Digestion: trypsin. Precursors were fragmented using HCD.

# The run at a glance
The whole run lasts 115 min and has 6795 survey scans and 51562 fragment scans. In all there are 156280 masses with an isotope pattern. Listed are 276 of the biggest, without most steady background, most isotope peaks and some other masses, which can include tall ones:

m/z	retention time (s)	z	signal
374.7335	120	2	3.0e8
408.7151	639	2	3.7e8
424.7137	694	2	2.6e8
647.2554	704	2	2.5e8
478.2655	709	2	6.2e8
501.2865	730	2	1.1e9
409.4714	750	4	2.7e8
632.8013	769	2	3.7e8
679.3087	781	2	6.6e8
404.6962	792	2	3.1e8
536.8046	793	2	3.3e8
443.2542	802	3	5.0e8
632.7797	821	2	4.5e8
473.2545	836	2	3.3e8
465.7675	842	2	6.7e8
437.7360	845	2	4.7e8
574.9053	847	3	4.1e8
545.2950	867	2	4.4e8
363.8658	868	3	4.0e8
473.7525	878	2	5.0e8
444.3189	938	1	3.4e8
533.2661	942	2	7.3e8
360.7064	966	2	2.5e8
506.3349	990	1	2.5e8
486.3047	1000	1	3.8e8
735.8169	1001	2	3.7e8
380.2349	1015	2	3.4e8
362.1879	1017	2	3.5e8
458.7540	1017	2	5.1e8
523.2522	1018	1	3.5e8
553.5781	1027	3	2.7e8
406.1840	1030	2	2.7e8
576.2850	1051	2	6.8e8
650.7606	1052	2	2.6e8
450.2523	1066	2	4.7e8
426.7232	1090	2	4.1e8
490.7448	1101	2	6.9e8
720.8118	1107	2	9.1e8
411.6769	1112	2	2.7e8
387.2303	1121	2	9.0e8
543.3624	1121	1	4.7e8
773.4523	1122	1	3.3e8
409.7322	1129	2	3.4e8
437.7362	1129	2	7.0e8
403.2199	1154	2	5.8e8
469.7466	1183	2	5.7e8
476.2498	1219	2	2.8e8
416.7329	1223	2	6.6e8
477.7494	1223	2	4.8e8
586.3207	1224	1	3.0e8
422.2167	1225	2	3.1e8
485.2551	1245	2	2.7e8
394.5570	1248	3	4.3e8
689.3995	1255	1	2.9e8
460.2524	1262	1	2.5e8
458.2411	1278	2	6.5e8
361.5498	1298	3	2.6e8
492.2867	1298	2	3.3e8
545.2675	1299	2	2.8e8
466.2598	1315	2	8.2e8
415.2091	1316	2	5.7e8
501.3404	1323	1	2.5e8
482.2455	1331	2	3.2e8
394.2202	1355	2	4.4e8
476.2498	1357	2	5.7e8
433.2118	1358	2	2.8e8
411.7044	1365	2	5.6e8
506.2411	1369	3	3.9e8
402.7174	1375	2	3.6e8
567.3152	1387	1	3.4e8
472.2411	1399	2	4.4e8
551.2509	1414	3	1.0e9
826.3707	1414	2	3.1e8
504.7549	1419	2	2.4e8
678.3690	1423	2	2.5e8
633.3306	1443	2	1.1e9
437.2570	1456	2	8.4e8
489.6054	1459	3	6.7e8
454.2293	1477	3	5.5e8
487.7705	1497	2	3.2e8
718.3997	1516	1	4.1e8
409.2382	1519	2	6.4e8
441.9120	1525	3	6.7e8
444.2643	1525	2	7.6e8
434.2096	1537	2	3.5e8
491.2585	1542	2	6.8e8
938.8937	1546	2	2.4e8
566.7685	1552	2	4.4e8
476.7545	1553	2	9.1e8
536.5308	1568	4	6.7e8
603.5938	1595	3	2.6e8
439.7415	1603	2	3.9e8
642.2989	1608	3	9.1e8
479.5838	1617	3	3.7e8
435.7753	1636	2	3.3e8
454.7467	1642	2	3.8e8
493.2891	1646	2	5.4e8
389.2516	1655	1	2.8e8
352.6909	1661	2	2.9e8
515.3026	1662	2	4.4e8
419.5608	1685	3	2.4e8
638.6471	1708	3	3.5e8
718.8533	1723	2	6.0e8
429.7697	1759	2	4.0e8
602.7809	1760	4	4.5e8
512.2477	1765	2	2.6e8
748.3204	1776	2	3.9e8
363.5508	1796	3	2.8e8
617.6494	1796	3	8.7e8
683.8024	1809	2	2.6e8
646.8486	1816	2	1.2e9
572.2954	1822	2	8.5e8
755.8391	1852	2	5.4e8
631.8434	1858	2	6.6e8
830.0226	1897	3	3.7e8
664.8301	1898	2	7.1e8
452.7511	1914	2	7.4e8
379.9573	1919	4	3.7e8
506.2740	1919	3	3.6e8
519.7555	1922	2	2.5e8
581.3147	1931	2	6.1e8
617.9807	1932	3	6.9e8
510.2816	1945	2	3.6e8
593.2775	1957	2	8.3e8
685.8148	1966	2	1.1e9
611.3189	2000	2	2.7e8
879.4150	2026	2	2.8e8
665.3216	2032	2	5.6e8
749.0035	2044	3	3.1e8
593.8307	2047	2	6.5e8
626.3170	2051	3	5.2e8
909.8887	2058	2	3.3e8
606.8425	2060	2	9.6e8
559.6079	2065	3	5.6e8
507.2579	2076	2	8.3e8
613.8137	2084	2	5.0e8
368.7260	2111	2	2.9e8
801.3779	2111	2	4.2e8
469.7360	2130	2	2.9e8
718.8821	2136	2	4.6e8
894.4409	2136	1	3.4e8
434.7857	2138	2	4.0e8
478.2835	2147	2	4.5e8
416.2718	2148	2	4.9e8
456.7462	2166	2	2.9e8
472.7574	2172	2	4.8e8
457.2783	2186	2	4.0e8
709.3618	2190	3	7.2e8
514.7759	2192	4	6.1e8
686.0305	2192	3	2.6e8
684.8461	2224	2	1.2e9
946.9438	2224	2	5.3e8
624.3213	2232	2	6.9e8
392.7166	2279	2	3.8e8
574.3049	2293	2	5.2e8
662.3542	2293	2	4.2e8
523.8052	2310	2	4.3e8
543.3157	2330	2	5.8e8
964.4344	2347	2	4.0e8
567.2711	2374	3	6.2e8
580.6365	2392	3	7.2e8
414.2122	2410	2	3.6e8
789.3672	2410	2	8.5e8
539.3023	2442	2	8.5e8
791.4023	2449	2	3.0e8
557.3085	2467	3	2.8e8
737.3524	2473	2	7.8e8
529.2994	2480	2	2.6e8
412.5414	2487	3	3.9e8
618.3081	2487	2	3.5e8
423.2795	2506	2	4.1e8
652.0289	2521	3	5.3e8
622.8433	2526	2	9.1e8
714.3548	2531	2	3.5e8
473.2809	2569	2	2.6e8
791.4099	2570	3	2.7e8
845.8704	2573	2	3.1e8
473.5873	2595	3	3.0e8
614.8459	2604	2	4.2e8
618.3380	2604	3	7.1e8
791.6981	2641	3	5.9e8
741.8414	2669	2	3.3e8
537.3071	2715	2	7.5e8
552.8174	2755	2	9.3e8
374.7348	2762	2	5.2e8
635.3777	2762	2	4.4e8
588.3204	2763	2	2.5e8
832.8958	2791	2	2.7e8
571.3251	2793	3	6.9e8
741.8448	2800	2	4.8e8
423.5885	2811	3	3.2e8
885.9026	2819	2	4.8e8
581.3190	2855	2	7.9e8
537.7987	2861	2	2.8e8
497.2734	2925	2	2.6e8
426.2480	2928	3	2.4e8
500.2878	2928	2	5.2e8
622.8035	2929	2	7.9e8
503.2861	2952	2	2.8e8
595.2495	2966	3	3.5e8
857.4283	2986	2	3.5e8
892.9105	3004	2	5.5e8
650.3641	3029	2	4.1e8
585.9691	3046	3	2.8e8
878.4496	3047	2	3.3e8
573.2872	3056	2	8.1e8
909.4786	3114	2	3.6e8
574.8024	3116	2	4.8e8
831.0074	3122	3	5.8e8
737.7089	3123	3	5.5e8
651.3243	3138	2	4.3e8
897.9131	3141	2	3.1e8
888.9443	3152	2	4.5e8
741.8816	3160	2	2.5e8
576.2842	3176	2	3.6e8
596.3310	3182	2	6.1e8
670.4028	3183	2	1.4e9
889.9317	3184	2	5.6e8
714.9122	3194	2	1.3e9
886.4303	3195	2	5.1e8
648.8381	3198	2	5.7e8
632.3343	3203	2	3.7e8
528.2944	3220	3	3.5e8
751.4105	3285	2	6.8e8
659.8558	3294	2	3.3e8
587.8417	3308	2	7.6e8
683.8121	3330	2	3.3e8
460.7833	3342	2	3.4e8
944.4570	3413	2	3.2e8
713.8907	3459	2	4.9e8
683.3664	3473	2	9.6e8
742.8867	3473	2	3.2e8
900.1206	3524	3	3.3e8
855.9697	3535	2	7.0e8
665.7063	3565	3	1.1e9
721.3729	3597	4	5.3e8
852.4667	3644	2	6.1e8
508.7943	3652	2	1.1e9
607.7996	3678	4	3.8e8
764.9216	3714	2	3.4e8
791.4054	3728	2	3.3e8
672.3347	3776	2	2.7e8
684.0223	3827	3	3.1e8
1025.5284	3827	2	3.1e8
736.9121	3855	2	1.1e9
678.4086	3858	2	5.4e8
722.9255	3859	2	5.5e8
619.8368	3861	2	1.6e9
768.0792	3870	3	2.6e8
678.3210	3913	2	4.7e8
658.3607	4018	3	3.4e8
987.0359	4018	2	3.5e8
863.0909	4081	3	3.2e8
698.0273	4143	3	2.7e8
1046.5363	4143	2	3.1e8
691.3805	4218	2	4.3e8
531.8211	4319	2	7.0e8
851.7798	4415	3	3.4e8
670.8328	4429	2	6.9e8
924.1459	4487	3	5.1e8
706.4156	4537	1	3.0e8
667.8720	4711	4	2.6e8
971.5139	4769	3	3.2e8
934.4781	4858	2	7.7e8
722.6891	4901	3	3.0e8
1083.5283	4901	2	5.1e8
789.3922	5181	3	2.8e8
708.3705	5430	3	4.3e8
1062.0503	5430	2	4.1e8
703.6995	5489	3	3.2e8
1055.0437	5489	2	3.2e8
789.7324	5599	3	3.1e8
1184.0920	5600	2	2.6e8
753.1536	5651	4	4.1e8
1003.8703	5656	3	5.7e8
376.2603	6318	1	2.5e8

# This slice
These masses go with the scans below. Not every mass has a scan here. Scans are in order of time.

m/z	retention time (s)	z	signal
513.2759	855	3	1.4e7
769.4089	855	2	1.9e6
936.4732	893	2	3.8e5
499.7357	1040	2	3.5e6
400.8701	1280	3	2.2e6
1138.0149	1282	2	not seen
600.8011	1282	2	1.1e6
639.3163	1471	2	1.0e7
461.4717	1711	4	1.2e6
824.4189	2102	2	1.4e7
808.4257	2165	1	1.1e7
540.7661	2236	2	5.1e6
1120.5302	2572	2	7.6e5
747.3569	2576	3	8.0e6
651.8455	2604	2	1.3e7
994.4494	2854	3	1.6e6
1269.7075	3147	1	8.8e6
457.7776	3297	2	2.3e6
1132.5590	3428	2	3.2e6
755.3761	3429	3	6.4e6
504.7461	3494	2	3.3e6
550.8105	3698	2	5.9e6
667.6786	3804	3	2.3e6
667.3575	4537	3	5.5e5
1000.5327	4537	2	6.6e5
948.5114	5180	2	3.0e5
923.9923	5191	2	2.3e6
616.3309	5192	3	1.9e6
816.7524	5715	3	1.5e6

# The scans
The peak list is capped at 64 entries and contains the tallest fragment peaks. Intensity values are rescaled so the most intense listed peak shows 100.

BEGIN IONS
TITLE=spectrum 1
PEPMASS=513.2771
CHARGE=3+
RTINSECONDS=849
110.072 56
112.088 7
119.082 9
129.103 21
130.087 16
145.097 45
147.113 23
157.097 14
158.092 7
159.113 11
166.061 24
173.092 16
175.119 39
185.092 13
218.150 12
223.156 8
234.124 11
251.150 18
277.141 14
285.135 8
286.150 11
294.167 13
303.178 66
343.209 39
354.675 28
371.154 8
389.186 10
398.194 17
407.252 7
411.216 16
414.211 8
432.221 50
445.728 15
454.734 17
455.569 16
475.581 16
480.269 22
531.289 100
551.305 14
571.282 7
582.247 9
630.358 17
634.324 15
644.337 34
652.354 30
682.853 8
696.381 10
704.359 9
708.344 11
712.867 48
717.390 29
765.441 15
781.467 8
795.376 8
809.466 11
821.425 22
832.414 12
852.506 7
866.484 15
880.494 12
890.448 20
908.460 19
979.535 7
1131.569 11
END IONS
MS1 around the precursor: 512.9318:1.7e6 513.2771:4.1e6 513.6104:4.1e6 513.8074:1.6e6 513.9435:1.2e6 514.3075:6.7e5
Top hit: IHRPTTDSVVEQR
Posterior probability: 99%
Runners-up: none
Peaks accounted for:
175.12 → y1 +R
303.18 → y2 +Q
432.22 → y3 +E
531.29 → y4 +V
630.36 → y5 +V
717.39 → y6 +S
832.41 → y7 +D
1131.57 → y10 +PTT
644.34 → y11²⁺ +R
712.87 → y12²⁺ +H
475.58 → y12³⁺
251.15 → b2 +IH
407.25 → b3 +R
821.43 → b7
411.22 → b7²⁺
908.46 → b8 +S
454.73 → b8²⁺
158.09 → y1-NH3
286.15 → y2-NH3
414.21 → y3-H2O
704.36 → y12-NH3²⁺
890.45 → b8-H2O
445.73 → b8-H2O²⁺
223.16 → a2
294.17 → internal HR
110.07 → immonium H
112.09 → immonium R-NH3
Looks chimeric with: TAPSGEQTLTAHPAR/3 at m/z 512.93, with b2 173.09, y3 343.21, y4 480.27, y5 551.31, y6 652.35, y7 765.44, y8 866.48

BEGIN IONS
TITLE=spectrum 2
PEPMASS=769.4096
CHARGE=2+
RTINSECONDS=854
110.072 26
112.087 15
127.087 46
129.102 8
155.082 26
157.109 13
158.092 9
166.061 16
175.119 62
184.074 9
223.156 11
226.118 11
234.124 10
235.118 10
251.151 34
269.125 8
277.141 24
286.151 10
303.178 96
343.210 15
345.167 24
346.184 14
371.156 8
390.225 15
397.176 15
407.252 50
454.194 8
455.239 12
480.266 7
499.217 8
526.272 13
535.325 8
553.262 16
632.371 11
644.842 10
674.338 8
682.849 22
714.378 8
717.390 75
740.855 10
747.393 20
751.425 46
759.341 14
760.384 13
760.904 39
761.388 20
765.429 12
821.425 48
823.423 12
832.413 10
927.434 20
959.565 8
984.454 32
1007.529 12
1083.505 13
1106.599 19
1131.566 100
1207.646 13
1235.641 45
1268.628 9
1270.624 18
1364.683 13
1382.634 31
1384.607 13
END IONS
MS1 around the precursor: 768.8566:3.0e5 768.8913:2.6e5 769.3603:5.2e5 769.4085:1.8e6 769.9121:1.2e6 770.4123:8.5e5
Same neutral mass as scan 1, at another charge and at about the same time. Shared peaks include scan 1's b2, b3, b7, y1, y2, y6, y7 and y10.
Top hit: IHRPTTDSVVEQR
Posterior probability: 99%
Runners-up: none
Peaks accounted for:
175.12 → y1 +R
303.18 → y2 +Q
717.39 → y6
832.41 → y7 +D
1131.57 → y10 +PTT
251.15 → b2 +IH
407.25 → b3 +R
821.43 → b7
1007.53 → b9 +SV
1106.60 → b10 +V
1235.64 → b11 +E
157.11 → y1-H2O
158.09 → y1-NH3
286.15 → y2-NH3
390.23 → b3-NH3
223.16 → a2
1207.65 → a11
110.07 → immonium H
112.09 → immonium R-NH3

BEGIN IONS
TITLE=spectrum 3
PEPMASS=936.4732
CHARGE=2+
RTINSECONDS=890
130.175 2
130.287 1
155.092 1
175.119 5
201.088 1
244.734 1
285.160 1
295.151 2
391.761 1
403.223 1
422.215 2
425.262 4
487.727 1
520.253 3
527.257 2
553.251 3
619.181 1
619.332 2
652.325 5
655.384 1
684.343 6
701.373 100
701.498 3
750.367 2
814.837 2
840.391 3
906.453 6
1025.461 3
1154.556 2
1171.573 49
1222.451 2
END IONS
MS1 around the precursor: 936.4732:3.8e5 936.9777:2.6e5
Top hit: none found

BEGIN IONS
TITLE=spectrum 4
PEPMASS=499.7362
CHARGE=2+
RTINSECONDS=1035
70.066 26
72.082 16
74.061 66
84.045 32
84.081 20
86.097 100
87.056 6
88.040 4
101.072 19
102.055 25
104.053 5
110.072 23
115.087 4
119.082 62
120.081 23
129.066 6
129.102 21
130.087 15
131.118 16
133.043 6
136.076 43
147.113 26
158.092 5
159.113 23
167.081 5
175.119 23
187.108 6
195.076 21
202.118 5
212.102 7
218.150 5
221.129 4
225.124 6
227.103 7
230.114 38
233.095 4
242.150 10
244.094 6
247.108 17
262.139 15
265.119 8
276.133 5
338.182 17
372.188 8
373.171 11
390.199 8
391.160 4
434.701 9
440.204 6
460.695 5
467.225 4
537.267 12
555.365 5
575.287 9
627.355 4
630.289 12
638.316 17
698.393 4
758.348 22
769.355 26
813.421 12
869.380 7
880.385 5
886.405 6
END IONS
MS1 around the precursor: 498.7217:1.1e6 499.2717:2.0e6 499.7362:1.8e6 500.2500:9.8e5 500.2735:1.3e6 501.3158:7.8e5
Top hit: TQMTFQDK
Posterior probability: 99%
Runners-up: none
Peaks accounted for:
147.11 → y1 +K
262.14 → y2 +D
390.20 → y3 +Q
537.27 → y4 +F
638.32 → y5 +T
769.36 → y6 +M
230.11 → b2 +TQ
129.10 → y1-H2O
130.09 → y1-NH3
372.19 → y3-H2O
373.17 → y3-NH3
880.39 → y7-NH3
440.20 → y7-H2O²⁺
212.10 → b2-H2O
74.06 → a1
202.12 → a2
391.16 → internal FQD
84.05 → immonium Q-NH3
84.08 → immonium K-NH3
88.04 → immonium D
101.07 → immonium Q
104.05 → immonium M
120.08 → immonium F

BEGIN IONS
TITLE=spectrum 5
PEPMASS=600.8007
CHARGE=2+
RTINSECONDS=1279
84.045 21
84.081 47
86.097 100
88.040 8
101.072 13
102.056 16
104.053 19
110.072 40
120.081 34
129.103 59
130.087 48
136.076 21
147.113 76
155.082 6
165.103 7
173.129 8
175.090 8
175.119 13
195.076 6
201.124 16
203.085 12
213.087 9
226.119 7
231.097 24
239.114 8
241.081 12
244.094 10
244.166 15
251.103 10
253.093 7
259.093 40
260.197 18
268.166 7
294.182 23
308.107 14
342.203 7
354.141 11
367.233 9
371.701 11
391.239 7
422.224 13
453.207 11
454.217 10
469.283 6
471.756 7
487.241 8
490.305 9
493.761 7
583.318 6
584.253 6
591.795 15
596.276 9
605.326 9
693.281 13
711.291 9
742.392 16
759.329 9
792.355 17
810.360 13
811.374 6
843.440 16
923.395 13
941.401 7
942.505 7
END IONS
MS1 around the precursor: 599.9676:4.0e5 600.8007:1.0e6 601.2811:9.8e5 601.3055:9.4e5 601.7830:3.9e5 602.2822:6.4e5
Top hit: EEVTHDVMIK
Posterior probability: 99%
Runners-up: none
Peaks accounted for:
147.11 → y1 +K
260.20 → y2 +I
391.24 → y3 +M
490.31 → y4 +V
605.33 → y5 +D
742.39 → y6 +H
371.70 → y6²⁺
843.44 → y7 +T
422.22 → y7²⁺
942.51 → y8 +V
471.76 → y8²⁺
259.09 → b2 +EE
596.28 → b5 +VTH
711.29 → b6 +D
810.36 → b7 +V
941.40 → b8 +M
129.10 → y1-H2O
130.09 → y1-NH3
241.08 → b2-H2O
693.28 → b6-H2O
792.36 → b7-H2O
923.40 → b8-H2O
102.06 → a1
231.10 → a2
591.80 → p-H2O²⁺
173.13 → internal VT-CO
201.12 → internal VT
239.11 → internal TH
253.09 → internal HD
354.14 → internal THD
453.21 → internal VTHD
84.05 → immonium E-H2O
84.08 → immonium K-NH3
86.10 → immonium L/I
88.04 → immonium D
104.05 → immonium M
110.07 → immonium H

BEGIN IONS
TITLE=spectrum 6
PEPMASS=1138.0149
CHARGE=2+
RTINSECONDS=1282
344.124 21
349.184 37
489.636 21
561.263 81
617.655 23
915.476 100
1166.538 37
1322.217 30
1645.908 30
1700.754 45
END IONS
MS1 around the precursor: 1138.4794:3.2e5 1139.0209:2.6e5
Top hit: SAESTVSSTSTASSSASSVPDSSR
Posterior probability: 60%
Runners-up: none
Peaks accounted for:
349.18 → y3 +SSR
561.26 → y5 +PD
1166.54 → y12
1700.75 → y18

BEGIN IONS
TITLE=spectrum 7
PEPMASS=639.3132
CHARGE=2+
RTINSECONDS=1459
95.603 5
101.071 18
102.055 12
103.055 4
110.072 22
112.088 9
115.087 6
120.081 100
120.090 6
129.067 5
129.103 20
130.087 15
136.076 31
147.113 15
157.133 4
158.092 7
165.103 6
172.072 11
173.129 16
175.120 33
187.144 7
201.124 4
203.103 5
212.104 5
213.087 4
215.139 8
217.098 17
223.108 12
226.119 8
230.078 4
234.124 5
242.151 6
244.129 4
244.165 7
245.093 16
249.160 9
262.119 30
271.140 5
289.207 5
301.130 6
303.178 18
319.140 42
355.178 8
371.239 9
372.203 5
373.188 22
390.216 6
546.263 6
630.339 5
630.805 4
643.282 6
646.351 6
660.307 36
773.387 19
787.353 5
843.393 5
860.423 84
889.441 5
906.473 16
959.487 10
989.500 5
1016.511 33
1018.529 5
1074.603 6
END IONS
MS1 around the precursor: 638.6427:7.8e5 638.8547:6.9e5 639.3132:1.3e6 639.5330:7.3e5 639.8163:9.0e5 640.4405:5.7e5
Top hit: FNGVSINNEQR
Posterior probability: 90%
Runners-up: none
Peaks accounted for:
175.12 → y1 +R
303.18 → y2 +Q
546.26 → y4 +NE
660.31 → y5 +N
773.39 → y6 +I
860.42 → y7 +S
959.49 → y8 +V
1016.51 → y9 +G
262.12 → b2 +FN
319.14 → b3 +G
158.09 → y1-NH3
643.28 → y5-NH3
843.39 → y7-NH3
245.09 → b2-NH3
301.13 → b3-H2O
234.12 → a2
630.81 → p-NH3²⁺
172.07 → internal NG
173.13 → internal SI-CO
201.12 → internal SI
226.12 → internal GVS-H2O
244.13 → internal GVS
271.14 → internal NGV
101.07 → immonium Q
102.06 → immonium E
112.09 → immonium R-NH3
120.08 → immonium F

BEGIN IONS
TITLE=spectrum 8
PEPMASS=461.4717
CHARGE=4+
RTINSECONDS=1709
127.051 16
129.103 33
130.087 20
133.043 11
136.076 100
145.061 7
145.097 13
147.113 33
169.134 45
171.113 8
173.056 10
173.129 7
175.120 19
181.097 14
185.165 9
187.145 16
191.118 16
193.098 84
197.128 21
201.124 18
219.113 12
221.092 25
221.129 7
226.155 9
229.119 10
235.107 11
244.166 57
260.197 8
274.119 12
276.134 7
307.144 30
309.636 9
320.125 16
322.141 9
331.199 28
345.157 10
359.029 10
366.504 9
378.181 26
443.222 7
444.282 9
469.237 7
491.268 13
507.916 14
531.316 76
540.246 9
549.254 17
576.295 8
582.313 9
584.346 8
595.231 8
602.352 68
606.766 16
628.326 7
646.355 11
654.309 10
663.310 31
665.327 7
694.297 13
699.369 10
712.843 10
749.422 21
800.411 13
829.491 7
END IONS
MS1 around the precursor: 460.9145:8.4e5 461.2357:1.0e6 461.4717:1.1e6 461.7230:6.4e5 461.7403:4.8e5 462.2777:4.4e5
Top hit: GYTPVLDC[Carbamidomethyl]HTAHIAC[Carbamidomethyl]K
Posterior probability: 99%
Runners-up: none
Peaks accounted for:
147.11 → y1 +K
307.14 → y2 +C[Carbamidomethyl]
378.18 → y3 +A
491.27 → y4 +I
628.33 → y5 +H
699.37 → y6 +A
800.41 → y7 +T
469.24 → y8²⁺ +H
549.25 → y9²⁺ +C[Carbamidomethyl]
366.50 → y9³⁺
606.77 → y10²⁺ +D
663.31 → y11²⁺ +L
712.84 → y12²⁺ +V
507.92 → y13³⁺ +P
221.09 → b2 +GY
322.14 → b3 +T
129.10 → y1-H2O
130.09 → y1-NH3
540.25 → y9-H2O²⁺
654.31 → y11-H2O²⁺
193.10 → a2
169.13 → internal PV-CO
197.13 → internal PV
201.12 → internal LD-CO
229.12 → internal LD
345.16 → internal IAC[Carbamidomethyl]
133.04 → immonium C(cam)
136.08 → immonium Y

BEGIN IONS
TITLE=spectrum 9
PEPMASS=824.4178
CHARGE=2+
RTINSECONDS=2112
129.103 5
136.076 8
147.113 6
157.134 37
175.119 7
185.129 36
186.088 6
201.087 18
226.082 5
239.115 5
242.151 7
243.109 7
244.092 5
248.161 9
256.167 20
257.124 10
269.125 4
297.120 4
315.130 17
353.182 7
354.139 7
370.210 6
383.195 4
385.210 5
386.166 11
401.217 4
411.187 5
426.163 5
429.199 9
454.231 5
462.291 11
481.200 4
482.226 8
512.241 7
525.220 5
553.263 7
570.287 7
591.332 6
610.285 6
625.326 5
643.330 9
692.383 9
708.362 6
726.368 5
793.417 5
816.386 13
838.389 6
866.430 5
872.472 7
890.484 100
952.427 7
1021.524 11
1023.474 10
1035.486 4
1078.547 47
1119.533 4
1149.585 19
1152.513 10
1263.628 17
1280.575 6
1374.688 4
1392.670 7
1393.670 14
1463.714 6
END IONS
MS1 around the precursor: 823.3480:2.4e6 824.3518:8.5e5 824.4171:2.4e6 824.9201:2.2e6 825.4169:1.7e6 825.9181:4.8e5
Top hit: AIAENAGMPTTETLTK
Posterior probability: 99%
Runners-up: none
Peaks accounted for:
147.11 → y1 +K
248.16 → y2 +T
462.29 → y4 +TL
591.33 → y5 +E
692.38 → y6 +T
890.48 → y8 +PT
1021.52 → y9 +M
1078.55 → y10 +G
1149.59 → y11 +A
1263.63 → y12 +N
1392.67 → y13 +E
1463.71 → y14 +A
185.13 → b2 +AI
256.17 → b3 +A
385.21 → b4 +E
570.29 → b6 +NA
129.10 → y1-H2O
872.47 → y8-H2O
482.23 → b5-NH3
553.26 → b6-NH3
610.29 → b7-NH3
157.13 → a2
186.09 → internal NA
201.09 → internal AE
226.08 → internal EN-H2O
243.11 → internal NAG
244.09 → internal EN
297.12 → internal AEN-H2O
315.13 → internal AEN
386.17 → internal AENA
429.20 → internal PTTE
643.33 → internal PTTETL
Looks chimeric with: QQLQEANWYANER/2 at m/z 825.39, with y1 175.12, b2 257.12, b3 370.21, y6 838.39, y7 952.43, y9 1152.51, y10 1280.58

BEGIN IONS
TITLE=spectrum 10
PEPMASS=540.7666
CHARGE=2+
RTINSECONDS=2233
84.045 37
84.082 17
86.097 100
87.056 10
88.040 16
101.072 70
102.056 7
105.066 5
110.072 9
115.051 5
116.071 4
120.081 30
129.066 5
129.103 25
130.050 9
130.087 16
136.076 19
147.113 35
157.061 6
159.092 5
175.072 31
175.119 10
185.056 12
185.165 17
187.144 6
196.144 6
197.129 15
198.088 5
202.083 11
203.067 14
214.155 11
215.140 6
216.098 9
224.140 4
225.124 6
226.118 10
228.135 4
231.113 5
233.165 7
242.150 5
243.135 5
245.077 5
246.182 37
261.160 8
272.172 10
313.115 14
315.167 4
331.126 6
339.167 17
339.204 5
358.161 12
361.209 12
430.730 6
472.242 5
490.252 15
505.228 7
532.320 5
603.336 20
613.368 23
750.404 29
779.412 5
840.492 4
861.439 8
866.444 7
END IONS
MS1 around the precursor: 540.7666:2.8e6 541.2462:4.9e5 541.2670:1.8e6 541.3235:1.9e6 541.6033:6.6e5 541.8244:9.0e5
Top hit: DSQFLEDVK
Posterior probability: 99%
Runners-up: none
Peaks accounted for:
147.11 → y1 +K
246.18 → y2 +V
361.21 → y3 +D
490.25 → y4 +E
603.34 → y5 +L
750.40 → y6 +F
203.07 → b2 +DS
331.13 → b3 +Q
129.10 → y1-H2O
130.09 → y1-NH3
472.24 → y4-H2O
861.44 → y7-NH3
430.73 → y7-H2O²⁺
185.06 → b2-H2O
313.12 → b3-H2O
88.04 → a1
175.07 → a2
198.09 → internal SQ-H2O
215.14 → internal LE-CO
216.10 → internal SQ
225.12 → internal LE-H2O
233.17 → internal FL-CO
243.14 → internal LE
245.08 → internal ED
261.16 → internal FL
358.16 → internal LED
505.23 → internal FLED
84.05 → immonium E-H2O
84.08 → immonium K-NH3
86.10 → immonium L/I
101.07 → immonium Q
102.06 → immonium E
120.08 → immonium F

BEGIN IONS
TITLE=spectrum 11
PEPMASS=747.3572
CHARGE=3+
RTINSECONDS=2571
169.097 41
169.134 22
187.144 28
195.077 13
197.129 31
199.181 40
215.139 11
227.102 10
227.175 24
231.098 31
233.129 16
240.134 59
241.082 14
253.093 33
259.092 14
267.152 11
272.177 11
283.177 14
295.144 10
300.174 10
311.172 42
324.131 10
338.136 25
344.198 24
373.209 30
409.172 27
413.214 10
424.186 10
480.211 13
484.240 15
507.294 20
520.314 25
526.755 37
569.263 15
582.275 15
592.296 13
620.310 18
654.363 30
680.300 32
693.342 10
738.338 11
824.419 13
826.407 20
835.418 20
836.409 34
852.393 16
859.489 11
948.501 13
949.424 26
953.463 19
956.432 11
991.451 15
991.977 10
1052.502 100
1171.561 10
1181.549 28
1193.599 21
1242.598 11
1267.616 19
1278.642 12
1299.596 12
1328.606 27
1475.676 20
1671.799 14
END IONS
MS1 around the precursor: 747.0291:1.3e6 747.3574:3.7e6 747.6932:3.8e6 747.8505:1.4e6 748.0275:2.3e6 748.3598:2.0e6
Top hit: EEPAAAPVFFEPETSHQPEK
Posterior probability: 90%
Runners-up: none
Peaks accounted for:
373.21 → y3 +PEK
826.41 → y7
1052.50 → y9 +PE
526.76 → y9²⁺
1181.55 → y10 +E
1328.61 → y11 +F
1475.68 → y12 +F
738.34 → y12²⁺
1671.80 → y14 +PV
836.41 → y14²⁺
259.09 → b2 +EE
569.26 → b6
484.24 → y4-NH3
620.31 → y5-H2O
582.28 → y10-H2O²⁺
241.08 → b2-H2O
338.14 → b3-H2O
409.17 → b4-H2O
480.21 → b5-H2O
1267.62 → b12-H2O
231.10 → a2
240.13 → internal PAA
311.17 → internal PAAA
344.20 → internal PVF
424.19 → internal FFE
507.29 → internal PAAAPV
680.30 → internal PETSHQ

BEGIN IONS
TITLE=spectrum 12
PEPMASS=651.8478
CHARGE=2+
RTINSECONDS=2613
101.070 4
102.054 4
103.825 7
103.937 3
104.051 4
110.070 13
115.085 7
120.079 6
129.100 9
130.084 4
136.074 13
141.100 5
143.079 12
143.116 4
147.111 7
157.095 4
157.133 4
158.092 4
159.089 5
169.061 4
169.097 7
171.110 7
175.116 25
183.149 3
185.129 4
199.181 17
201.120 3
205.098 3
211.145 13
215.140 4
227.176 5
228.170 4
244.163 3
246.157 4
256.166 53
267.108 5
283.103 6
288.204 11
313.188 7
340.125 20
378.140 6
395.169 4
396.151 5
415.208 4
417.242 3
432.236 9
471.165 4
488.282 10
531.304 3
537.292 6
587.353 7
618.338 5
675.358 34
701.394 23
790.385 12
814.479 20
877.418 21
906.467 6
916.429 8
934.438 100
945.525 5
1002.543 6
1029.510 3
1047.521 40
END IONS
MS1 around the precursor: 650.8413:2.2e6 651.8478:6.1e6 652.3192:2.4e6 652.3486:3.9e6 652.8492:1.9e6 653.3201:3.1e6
Top hit: AAIIGSDGSVWAR
Posterior probability: 99%
Runners-up: none
Peaks accounted for:
175.12 → y1 +R
246.16 → y2 +A
432.24 → y3 +W
531.30 → y4 +V
618.34 → y5 +S
675.36 → y6 +G
790.39 → y7 +D
877.42 → y8 +S
934.44 → y9 +G
1047.52 → y10 +I
143.08 → b2 +AA
256.17 → b3 +I
158.09 → y1-NH3
415.21 → y3-NH3
916.43 → y9-H2O
1029.51 → y10-H2O
115.09 → a2
228.17 → a3
157.13 → internal AI-CO
185.13 → internal AI
199.18 → internal II-CO
227.18 → internal II
159.09 → immonium W
Looks chimeric with: EGNGMINVAELR/2 at m/z 651.83, with y2 288.20, y4 488.28, y5 587.35, y6 701.39, y7 814.48, y8 945.53, y9 1002.54

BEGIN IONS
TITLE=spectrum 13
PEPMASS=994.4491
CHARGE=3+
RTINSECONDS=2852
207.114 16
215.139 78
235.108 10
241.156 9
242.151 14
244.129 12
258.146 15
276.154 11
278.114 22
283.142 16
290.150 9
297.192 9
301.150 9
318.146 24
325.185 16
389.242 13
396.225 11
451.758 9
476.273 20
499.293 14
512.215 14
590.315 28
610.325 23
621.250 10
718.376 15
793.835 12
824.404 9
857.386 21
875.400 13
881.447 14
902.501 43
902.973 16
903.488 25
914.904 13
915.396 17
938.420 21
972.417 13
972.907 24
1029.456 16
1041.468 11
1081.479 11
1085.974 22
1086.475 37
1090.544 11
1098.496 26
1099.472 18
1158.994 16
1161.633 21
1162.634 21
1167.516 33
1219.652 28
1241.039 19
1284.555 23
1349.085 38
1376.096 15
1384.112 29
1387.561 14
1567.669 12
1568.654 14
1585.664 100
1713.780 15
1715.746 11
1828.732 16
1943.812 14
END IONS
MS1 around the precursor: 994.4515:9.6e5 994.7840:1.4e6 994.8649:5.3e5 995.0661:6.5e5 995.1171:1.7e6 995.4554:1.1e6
Top hit: TLAGASFYNIDDKPTC[Carbamidomethyl]EGC[Carbamidomethyl]YQNSLEK
Posterior probability: 99%
Runners-up: none
Peaks accounted for:
276.15 → y2 +EK
389.24 → y3 +L
476.27 → y4 +S
590.32 → y5 +N
718.38 → y6 +Q
881.45 → y7 +Y
1041.47 → y8 +C[Carbamidomethyl]
1098.50 → y9 +G
1387.56 → y11 +C[Carbamidomethyl]E
1585.66 → y13 +PT
1713.78 → y14 +K
857.39 → y14²⁺
914.90 → y15²⁺ +D
1943.81 → y16 +D
972.42 → y16²⁺
1085.97 → y18²⁺ +NI
1167.52 → y19²⁺ +Y
1241.04 → y20²⁺ +F
1284.56 → y21²⁺ +S
1384.11 → y24²⁺ +AGA
215.14 → b2 +TL
258.15 → y2-H2O
1081.48 → y9-NH3
1567.67 → y13-H2O
1568.65 → y13-NH3
1158.99 → y19-NH3²⁺
325.19 → b4-H2O
396.23 → b5-H2O
207.11 → internal SF-CO
235.11 → internal SF
242.15 → internal LAG
244.13 → internal DK
278.11 → internal YN
512.22 → internal SFYN
1086.48 → y18²⁺+i

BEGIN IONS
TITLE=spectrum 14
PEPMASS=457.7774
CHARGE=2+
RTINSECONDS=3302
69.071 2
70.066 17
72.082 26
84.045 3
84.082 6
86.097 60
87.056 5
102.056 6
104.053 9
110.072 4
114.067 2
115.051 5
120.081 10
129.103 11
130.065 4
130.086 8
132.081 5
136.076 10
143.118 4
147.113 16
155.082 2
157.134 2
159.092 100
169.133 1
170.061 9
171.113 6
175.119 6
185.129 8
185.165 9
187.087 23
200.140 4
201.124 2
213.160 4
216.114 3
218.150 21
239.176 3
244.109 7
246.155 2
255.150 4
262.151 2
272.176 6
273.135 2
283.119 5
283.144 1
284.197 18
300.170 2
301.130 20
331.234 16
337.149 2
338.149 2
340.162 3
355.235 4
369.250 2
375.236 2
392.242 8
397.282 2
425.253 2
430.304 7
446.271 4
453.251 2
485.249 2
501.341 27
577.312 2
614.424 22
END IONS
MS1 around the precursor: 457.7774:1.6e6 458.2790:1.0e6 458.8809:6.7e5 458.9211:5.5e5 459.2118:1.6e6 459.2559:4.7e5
Top hit: GGWLAVLAK
Posterior probability: 99%
Runners-up: none
Peaks accounted for:
147.11 → y1 +K
218.15 → y2 +A
331.23 → y3 +L
430.30 → y4 +V
501.34 → y5 +A
614.42 → y6 +L
115.05 → b2 +GG
301.13 → b3 +W
485.25 → b5 +LA
129.10 → y1-H2O
130.09 → y1-NH3
200.14 → y2-H2O
201.12 → y2-NH3
392.24 → y7-NH3²⁺
283.12 → b3-H2O
87.06 → a2
273.14 → a3
143.12 → internal AV-CO
157.13 → internal LA-CO
171.11 → internal AV
185.13 → internal LA
185.17 → internal VL-CO
213.16 → internal VL
216.11 → internal GW-CO
244.11 → internal GW
272.18 → internal WL-CO
284.20 → internal LAV
300.17 → internal WL
355.24 → internal AVLA
397.28 → internal LAVL
72.08 → immonium V
84.08 → immonium K-NH3
86.10 → immonium L/I
159.09 → immonium W

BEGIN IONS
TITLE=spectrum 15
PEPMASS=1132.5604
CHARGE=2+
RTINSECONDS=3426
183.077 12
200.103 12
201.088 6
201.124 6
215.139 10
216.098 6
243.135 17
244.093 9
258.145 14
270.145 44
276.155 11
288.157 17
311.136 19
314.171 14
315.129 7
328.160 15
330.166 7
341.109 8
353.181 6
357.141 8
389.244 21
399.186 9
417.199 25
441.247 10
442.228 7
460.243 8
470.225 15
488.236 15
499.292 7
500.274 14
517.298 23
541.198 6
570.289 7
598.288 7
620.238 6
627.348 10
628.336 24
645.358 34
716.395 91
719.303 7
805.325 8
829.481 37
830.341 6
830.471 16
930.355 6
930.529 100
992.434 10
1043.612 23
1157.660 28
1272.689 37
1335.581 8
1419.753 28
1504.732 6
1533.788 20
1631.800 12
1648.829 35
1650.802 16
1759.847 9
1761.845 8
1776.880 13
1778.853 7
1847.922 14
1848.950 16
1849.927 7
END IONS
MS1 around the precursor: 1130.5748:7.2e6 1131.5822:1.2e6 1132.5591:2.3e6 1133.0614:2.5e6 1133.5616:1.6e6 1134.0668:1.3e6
Top hit: SSIEAQDNFDNITLAQQLEK
Posterior probability: 99%
Runners-up: none
Peaks accounted for:
276.16 → y2 +EK
389.24 → y3 +L
517.30 → y4 +Q
645.36 → y5 +Q
716.40 → y6 +A
829.48 → y7 +L
930.53 → y8 +T
1043.61 → y9 +I
1157.66 → y10 +N
1272.69 → y11 +D
1419.75 → y12 +F
1533.79 → y13 +N
1648.83 → y14 +D
1776.88 → y15 +Q
1847.92 → y16 +A
288.16 → b3 +SSI
417.20 → b4 +E
488.24 → b5 +A
992.43 → b9
258.15 → y2-H2O
499.29 → y4-H2O
500.27 → y4-NH3
627.35 → y5-H2O
628.34 → y5-NH3
1631.80 → y14-NH3
1759.85 → y15-NH3
270.15 → b3-H2O
399.19 → b4-H2O
470.23 → b5-H2O
598.29 → b6-H2O
460.24 → a5
183.08 → internal EA-H2O
200.10 → internal AQ
201.09 → internal EA
201.12 → internal SI
215.14 → internal IT
216.10 → internal QD-CO
243.14 → internal IE
244.09 → internal QD
314.17 → internal IEA
315.13 → internal AQD
328.16 → internal AQQ
330.17 → internal SIE
441.25 → internal LAQQ
442.23 → internal IEAQ

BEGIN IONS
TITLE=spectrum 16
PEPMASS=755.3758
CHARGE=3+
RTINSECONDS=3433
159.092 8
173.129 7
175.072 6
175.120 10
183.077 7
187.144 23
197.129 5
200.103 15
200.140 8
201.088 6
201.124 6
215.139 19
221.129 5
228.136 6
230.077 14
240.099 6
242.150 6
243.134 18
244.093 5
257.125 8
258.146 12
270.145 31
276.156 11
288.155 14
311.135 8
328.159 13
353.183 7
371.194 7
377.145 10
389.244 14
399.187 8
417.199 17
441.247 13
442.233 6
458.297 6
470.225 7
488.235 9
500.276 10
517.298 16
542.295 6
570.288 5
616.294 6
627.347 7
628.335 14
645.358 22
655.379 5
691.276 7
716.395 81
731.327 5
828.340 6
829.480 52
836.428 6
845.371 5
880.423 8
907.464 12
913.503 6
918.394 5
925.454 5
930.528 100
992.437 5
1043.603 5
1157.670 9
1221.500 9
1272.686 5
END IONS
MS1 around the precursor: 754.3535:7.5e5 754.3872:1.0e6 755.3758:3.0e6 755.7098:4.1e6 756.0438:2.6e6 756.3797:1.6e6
Same neutral mass as scan 15, in a different charge state and at about the same time. Recurring here: that scan's y3, y4, y5, y6, y7, y8, y9 and y11.
Top hit: SSIEAQDNFDNITLAQQLEK
Posterior probability: 99%
Runners-up: none
Peaks accounted for:
276.16 → y2 +EK
389.24 → y3 +L
517.30 → y4 +Q
645.36 → y5 +Q
716.40 → y6 +A
829.48 → y7 +L
930.53 → y8 +T
1043.60 → y9 +I
1272.69 → y11 +DN
175.07 → b2 +SS
288.16 → b3 +I
417.20 → b4 +E
488.24 → b5 +A
616.29 → b6 +Q
731.33 → b7 +D
845.37 → b8 +N
992.44 → b9 +F
1221.50 → b11 +DN
258.15 → y2-H2O
500.28 → y4-NH3
627.35 → y5-H2O
628.34 → y5-NH3
913.50 → y8-NH3
880.42 → y15-NH3²⁺
270.15 → b3-H2O
399.19 → b4-H2O
470.23 → b5-H2O
828.34 → b8-NH3
173.13 → internal SI-CO
183.08 → internal EA-H2O
187.14 → internal IT-CO
197.13 → internal IT-H2O
200.10 → internal AQ
200.14 → internal NI-CO
201.09 → internal EA
201.12 → internal SI
215.14 → internal IT
228.14 → internal NI
230.08 → internal DN
242.15 → internal QL
243.13 → internal IE
244.09 → internal QD
257.13 → internal QQ
353.18 → internal QLE-H2O
371.19 → internal QLE
377.15 → internal DNF
441.25 → internal LAQQ
442.23 → internal IEAQ

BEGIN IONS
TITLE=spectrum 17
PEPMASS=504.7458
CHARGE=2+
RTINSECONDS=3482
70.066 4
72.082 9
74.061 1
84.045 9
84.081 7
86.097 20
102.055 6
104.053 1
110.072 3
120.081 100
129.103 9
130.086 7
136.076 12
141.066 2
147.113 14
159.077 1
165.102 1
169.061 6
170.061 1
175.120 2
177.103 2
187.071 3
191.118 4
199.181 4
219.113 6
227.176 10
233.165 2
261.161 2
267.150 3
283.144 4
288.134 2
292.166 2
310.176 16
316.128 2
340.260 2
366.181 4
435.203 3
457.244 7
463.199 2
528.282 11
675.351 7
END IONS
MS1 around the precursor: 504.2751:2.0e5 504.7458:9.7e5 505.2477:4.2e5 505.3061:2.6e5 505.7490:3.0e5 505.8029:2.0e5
Top hit: EGFFAFYK
Posterior probability: 99%
Runners-up: none
Peaks accounted for:
147.11 → y1 +K
310.18 → y2 +Y
457.24 → y3 +F
528.28 → y4 +A
675.35 → y5 +F
187.07 → b2 +EG
129.10 → y1-H2O
130.09 → y1-NH3
292.17 → y2-H2O
169.06 → b2-H2O
316.13 → b3-H2O
463.20 → b4-H2O
102.06 → a1
159.08 → a2
191.12 → internal FA-CO
219.11 → internal FA
366.18 → internal FFA
84.05 → immonium E-H2O
84.08 → immonium K-NH3
120.08 → immonium F
136.08 → immonium Y

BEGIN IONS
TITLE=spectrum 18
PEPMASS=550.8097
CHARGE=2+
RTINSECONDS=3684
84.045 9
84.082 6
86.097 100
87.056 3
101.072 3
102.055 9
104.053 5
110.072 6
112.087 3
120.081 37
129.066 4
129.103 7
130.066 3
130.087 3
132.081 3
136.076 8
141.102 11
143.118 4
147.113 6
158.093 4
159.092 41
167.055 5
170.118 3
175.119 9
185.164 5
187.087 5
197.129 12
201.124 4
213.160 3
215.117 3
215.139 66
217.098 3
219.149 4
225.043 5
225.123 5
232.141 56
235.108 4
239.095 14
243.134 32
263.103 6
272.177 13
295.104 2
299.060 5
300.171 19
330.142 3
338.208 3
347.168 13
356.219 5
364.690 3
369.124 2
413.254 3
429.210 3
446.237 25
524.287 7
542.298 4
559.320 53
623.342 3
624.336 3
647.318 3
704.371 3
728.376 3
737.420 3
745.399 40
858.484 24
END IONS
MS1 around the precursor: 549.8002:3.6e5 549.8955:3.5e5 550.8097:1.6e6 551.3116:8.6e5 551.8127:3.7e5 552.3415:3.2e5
Top hit: EILWLVDGR
Posterior probability: 99%
Runners-up: none
Peaks accounted for:
175.12 → y1 +R
232.14 → y2 +G
347.17 → y3 +D
446.24 → y4 +V
559.32 → y5 +L
745.40 → y6 +W
858.48 → y7 +L
243.13 → b2 +EI
356.22 → b3 +L
542.30 → b4 +W
158.09 → y1-NH3
215.12 → y2-NH3
330.14 → y3-NH3
429.21 → y4-NH3
728.38 → y6-NH3
364.69 → y6-NH3²⁺
225.12 → b2-H2O
338.21 → b3-H2O
524.29 → b4-H2O
102.06 → a1
215.14 → a2
185.16 → internal LV-CO
213.16 → internal LV
272.18 → internal LW-CO
300.17 → internal LW
413.25 → internal ILW
84.05 → immonium E-H2O
86.10 → immonium L/I
112.09 → immonium R-NH3
159.09 → immonium W

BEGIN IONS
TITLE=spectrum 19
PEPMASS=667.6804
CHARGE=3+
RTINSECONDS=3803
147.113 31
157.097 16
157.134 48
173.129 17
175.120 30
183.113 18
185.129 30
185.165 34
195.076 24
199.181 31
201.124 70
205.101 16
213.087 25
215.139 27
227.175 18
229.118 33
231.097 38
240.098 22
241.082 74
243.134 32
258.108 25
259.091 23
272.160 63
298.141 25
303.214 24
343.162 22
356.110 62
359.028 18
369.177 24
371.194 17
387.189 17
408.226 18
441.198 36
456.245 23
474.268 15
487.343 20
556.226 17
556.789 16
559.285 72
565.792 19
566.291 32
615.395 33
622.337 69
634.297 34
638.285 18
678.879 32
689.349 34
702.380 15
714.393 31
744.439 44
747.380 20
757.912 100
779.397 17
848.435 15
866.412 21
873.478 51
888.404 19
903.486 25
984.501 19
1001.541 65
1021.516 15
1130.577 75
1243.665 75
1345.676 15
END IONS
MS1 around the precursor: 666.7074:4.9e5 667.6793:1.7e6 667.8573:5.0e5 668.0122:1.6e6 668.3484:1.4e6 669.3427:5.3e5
Top hit: EEDISAILEQEEQAIRK
Posterior probability: 99%
Runners-up: none
Peaks accounted for:
147.11 → y1 +K
303.21 → y2 +R
615.40 → y5 +QAI
744.44 → y6 +E
873.48 → y7 +E
1001.54 → y8 +Q
1130.58 → y9 +E
565.79 → y9²⁺
1243.67 → y10 +L
622.34 → y10²⁺
678.88 → y11²⁺ +I
714.39 → y12²⁺ +A
757.91 → y13²⁺ +S
259.09 → b2 +EE
984.50 → y8-NH3
556.79 → y9-H2O²⁺
241.08 → b2-H2O
356.11 → b3-H2O
556.23 → b5-H2O
231.10 → a2
157.13 → internal AI-CO
173.13 → internal IS-CO
183.11 → internal IS-H2O
185.13 → internal AI
199.18 → internal IL-CO
201.12 → internal IS
215.14 → internal LE-CO
227.18 → internal IL
229.12 → internal DI
240.10 → internal EQ-H2O
243.13 → internal LE
258.11 → internal EQ
272.16 → internal ISA
371.19 → internal LEQ
387.19 → internal DISA

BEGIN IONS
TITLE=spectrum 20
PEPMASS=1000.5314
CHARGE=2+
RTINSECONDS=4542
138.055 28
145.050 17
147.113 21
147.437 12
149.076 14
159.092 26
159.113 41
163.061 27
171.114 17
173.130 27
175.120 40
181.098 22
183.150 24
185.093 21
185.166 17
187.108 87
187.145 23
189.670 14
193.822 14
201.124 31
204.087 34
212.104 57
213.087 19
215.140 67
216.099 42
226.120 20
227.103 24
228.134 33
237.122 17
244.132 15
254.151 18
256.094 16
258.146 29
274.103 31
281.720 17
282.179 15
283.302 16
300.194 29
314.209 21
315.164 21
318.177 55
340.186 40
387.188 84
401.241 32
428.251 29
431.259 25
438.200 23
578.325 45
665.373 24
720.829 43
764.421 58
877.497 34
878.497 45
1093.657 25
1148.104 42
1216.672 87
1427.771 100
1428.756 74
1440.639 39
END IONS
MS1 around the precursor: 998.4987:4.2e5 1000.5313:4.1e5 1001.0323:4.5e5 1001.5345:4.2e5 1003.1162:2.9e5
Top hit: SVITGDPNPEIIWFINGK
Posterior probability: 99%
Runners-up: none
Peaks accounted for:
147.11 → y1 +K
318.18 → y3 +NG
431.26 → y4 +I
578.33 → y5 +F
764.42 → y6 +W
877.50 → y7 +I
1216.67 → y10 +PEI
1427.77 → y12 +PN
187.11 → b2 +SV
300.19 → b3 +I
401.24 → b4 +T
282.18 → b3-H2O
159.11 → a2
256.09 → internal TGD-H2O
274.10 → internal TGD
314.21 → internal VIT
340.19 → internal PEI
387.19 → internal ITGD
438.20 → internal PNPE
159.09 → immonium W

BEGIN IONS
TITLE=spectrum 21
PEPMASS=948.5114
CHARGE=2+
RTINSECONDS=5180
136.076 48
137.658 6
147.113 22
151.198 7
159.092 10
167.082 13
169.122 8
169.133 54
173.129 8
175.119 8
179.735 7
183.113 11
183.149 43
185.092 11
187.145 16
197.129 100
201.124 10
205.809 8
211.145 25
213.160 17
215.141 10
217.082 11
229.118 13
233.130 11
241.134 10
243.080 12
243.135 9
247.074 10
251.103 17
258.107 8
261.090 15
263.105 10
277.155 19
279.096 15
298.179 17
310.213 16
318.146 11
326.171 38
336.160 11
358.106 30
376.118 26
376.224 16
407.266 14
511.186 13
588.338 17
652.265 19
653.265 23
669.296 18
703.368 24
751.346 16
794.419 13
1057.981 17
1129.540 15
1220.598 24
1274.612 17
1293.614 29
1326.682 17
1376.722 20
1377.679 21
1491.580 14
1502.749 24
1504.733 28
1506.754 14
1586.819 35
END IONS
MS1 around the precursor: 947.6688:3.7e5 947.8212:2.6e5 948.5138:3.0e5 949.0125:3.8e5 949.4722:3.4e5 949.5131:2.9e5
Top hit: unassigned

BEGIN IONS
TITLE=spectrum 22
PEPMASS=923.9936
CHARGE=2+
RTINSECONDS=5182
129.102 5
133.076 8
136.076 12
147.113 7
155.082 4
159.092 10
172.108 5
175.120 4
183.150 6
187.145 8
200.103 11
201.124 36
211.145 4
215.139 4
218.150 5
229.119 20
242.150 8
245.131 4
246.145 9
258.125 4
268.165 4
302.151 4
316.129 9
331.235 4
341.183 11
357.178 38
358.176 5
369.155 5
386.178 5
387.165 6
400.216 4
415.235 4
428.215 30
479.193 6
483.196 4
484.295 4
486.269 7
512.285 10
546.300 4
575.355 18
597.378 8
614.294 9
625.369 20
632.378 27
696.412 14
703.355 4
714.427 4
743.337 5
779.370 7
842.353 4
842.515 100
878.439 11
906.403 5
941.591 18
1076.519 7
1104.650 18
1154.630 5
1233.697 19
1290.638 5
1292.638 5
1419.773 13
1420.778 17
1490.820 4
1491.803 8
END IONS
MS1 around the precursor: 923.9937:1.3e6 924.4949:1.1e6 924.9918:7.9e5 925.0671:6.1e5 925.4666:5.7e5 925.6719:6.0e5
Top hit: DIQAWEYVPLGPFLAK
Posterior probability: 99%
Runners-up: none
Peaks accounted for:
147.11 → y1 +K
218.15 → y2 +A
331.24 → y3 +L
575.36 → y5 +PF
632.38 → y6 +G
842.52 → y8 +PL
941.59 → y9 +V
1104.65 → y10 +Y
1233.70 → y11 +E
1419.77 → y12 +W
1490.82 → y13 +A
229.12 → b2 +DI
357.18 → b3 +Q
428.22 → b4 +A
614.29 → b5 +W
743.34 → b6 +E
906.40 → b7 +Y
129.10 → y1-H2O
201.12 → a2
155.08 → internal GP
172.11 → internal QA-CO
183.15 → internal PL-CO
200.10 → internal QA
211.15 → internal PL
242.15 → internal IQ
245.13 → internal PF
258.13 → internal AW
268.17 → internal PLG
302.15 → internal GPF
316.13 → internal WE
369.16 → internal AWE-H2O
387.17 → internal AWE
415.24 → internal LGPF
479.19 → internal WEY
512.29 → internal PLGPF
625.37 → internal PLGPFL
136.08 → immonium Y
159.09 → immonium W
1420.78 → y12+i

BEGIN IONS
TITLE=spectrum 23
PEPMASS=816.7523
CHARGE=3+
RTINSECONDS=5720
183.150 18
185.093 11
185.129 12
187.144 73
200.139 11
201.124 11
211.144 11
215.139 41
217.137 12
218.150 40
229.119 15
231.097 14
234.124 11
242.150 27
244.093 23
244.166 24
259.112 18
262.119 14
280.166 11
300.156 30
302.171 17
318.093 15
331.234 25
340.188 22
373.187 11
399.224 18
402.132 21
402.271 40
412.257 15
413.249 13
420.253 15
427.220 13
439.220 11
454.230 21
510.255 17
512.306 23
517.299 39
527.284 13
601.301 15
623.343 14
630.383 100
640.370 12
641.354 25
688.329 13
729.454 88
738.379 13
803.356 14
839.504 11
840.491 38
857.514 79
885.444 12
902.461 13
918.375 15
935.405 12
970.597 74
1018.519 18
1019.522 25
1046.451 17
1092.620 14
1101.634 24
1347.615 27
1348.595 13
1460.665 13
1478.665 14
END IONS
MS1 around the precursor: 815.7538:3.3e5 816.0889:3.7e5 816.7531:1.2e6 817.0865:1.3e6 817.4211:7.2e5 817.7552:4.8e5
Top hit: TLSPLENFSDDQMLQVLDALAK
Posterior probability: 99%
Runners-up: none
Peaks accounted for:
218.15 → y2 +AK
331.23 → y3 +L
402.27 → y4 +A
517.30 → y5 +D
630.38 → y6 +L
729.45 → y7 +V
857.51 → y8 +Q
970.60 → y9 +L
1101.63 → y10 +M
215.14 → b2 +TL
302.17 → b3 +S
399.22 → b4 +P
512.31 → b5 +L
641.35 → b6 +E
902.46 → b8 +NF
1347.62 → b12
1478.67 → b13 +M
200.14 → y2-H2O
201.12 → y2-NH3
839.50 → y8-H2O
840.49 → y8-NH3
420.25 → y8-H2O²⁺
623.34 → b6-H2O
738.38 → b7-NH3
885.44 → b8-NH3
187.14 → a2
183.15 → internal PL-CO
185.09 → internal SP
185.13 → internal AL
211.14 → internal PL
229.12 → internal LD
234.12 → internal NF-CO
242.15 → internal LQ
244.09 → internal EN
262.12 → internal NF
300.16 → internal LDA
318.09 → internal SDD
340.19 → internal PLE
427.22 → internal SPLE
454.23 → internal PLEN
601.30 → internal PLENF
688.33 → internal PLENFS

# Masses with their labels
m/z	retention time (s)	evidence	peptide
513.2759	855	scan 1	IHRPTTDSVVEQR
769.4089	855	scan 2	IHRPTTDSVVEQR
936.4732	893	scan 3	unknown
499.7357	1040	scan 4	TQMTFQDK
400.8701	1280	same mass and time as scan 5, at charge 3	EEVTHDVMIK
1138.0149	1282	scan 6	SAESTVSSTSTASSSASSVPDSSR (uncertain)
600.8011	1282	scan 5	EEVTHDVMIK
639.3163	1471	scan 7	FNGVSINNEQR
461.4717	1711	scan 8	GYTPVLDC[Carbamidomethyl]HTAHIAC[Carbamidomethyl]K
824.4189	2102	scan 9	AIAENAGMPTTETLTK
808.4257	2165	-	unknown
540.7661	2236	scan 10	DSQFLEDVK
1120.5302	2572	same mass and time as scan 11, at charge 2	EEPAAAPVFFEPETSHQPEK
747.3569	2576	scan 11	EEPAAAPVFFEPETSHQPEK
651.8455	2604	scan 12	AAIIGSDGSVWAR
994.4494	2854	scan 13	TLAGASFYNIDDKPTC[Carbamidomethyl]EGC[Carbamidomethyl]YQNSLEK
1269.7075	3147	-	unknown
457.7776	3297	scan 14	GGWLAVLAK
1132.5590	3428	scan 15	SSIEAQDNFDNITLAQQLEK
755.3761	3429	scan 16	SSIEAQDNFDNITLAQQLEK
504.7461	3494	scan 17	EGFFAFYK
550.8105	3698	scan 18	EILWLVDGR
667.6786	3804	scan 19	EEDISAILEQEEQAIRK
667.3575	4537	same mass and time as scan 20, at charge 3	SVITGDPNPEIIWFINGK
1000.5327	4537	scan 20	SVITGDPNPEIIWFINGK
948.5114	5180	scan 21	unknown
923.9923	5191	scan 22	DIQAWEYVPLGPFLAK
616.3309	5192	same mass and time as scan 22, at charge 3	DIQAWEYVPLGPFLAK
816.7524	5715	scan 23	TLSPLENFSDDQMLQVLDALAK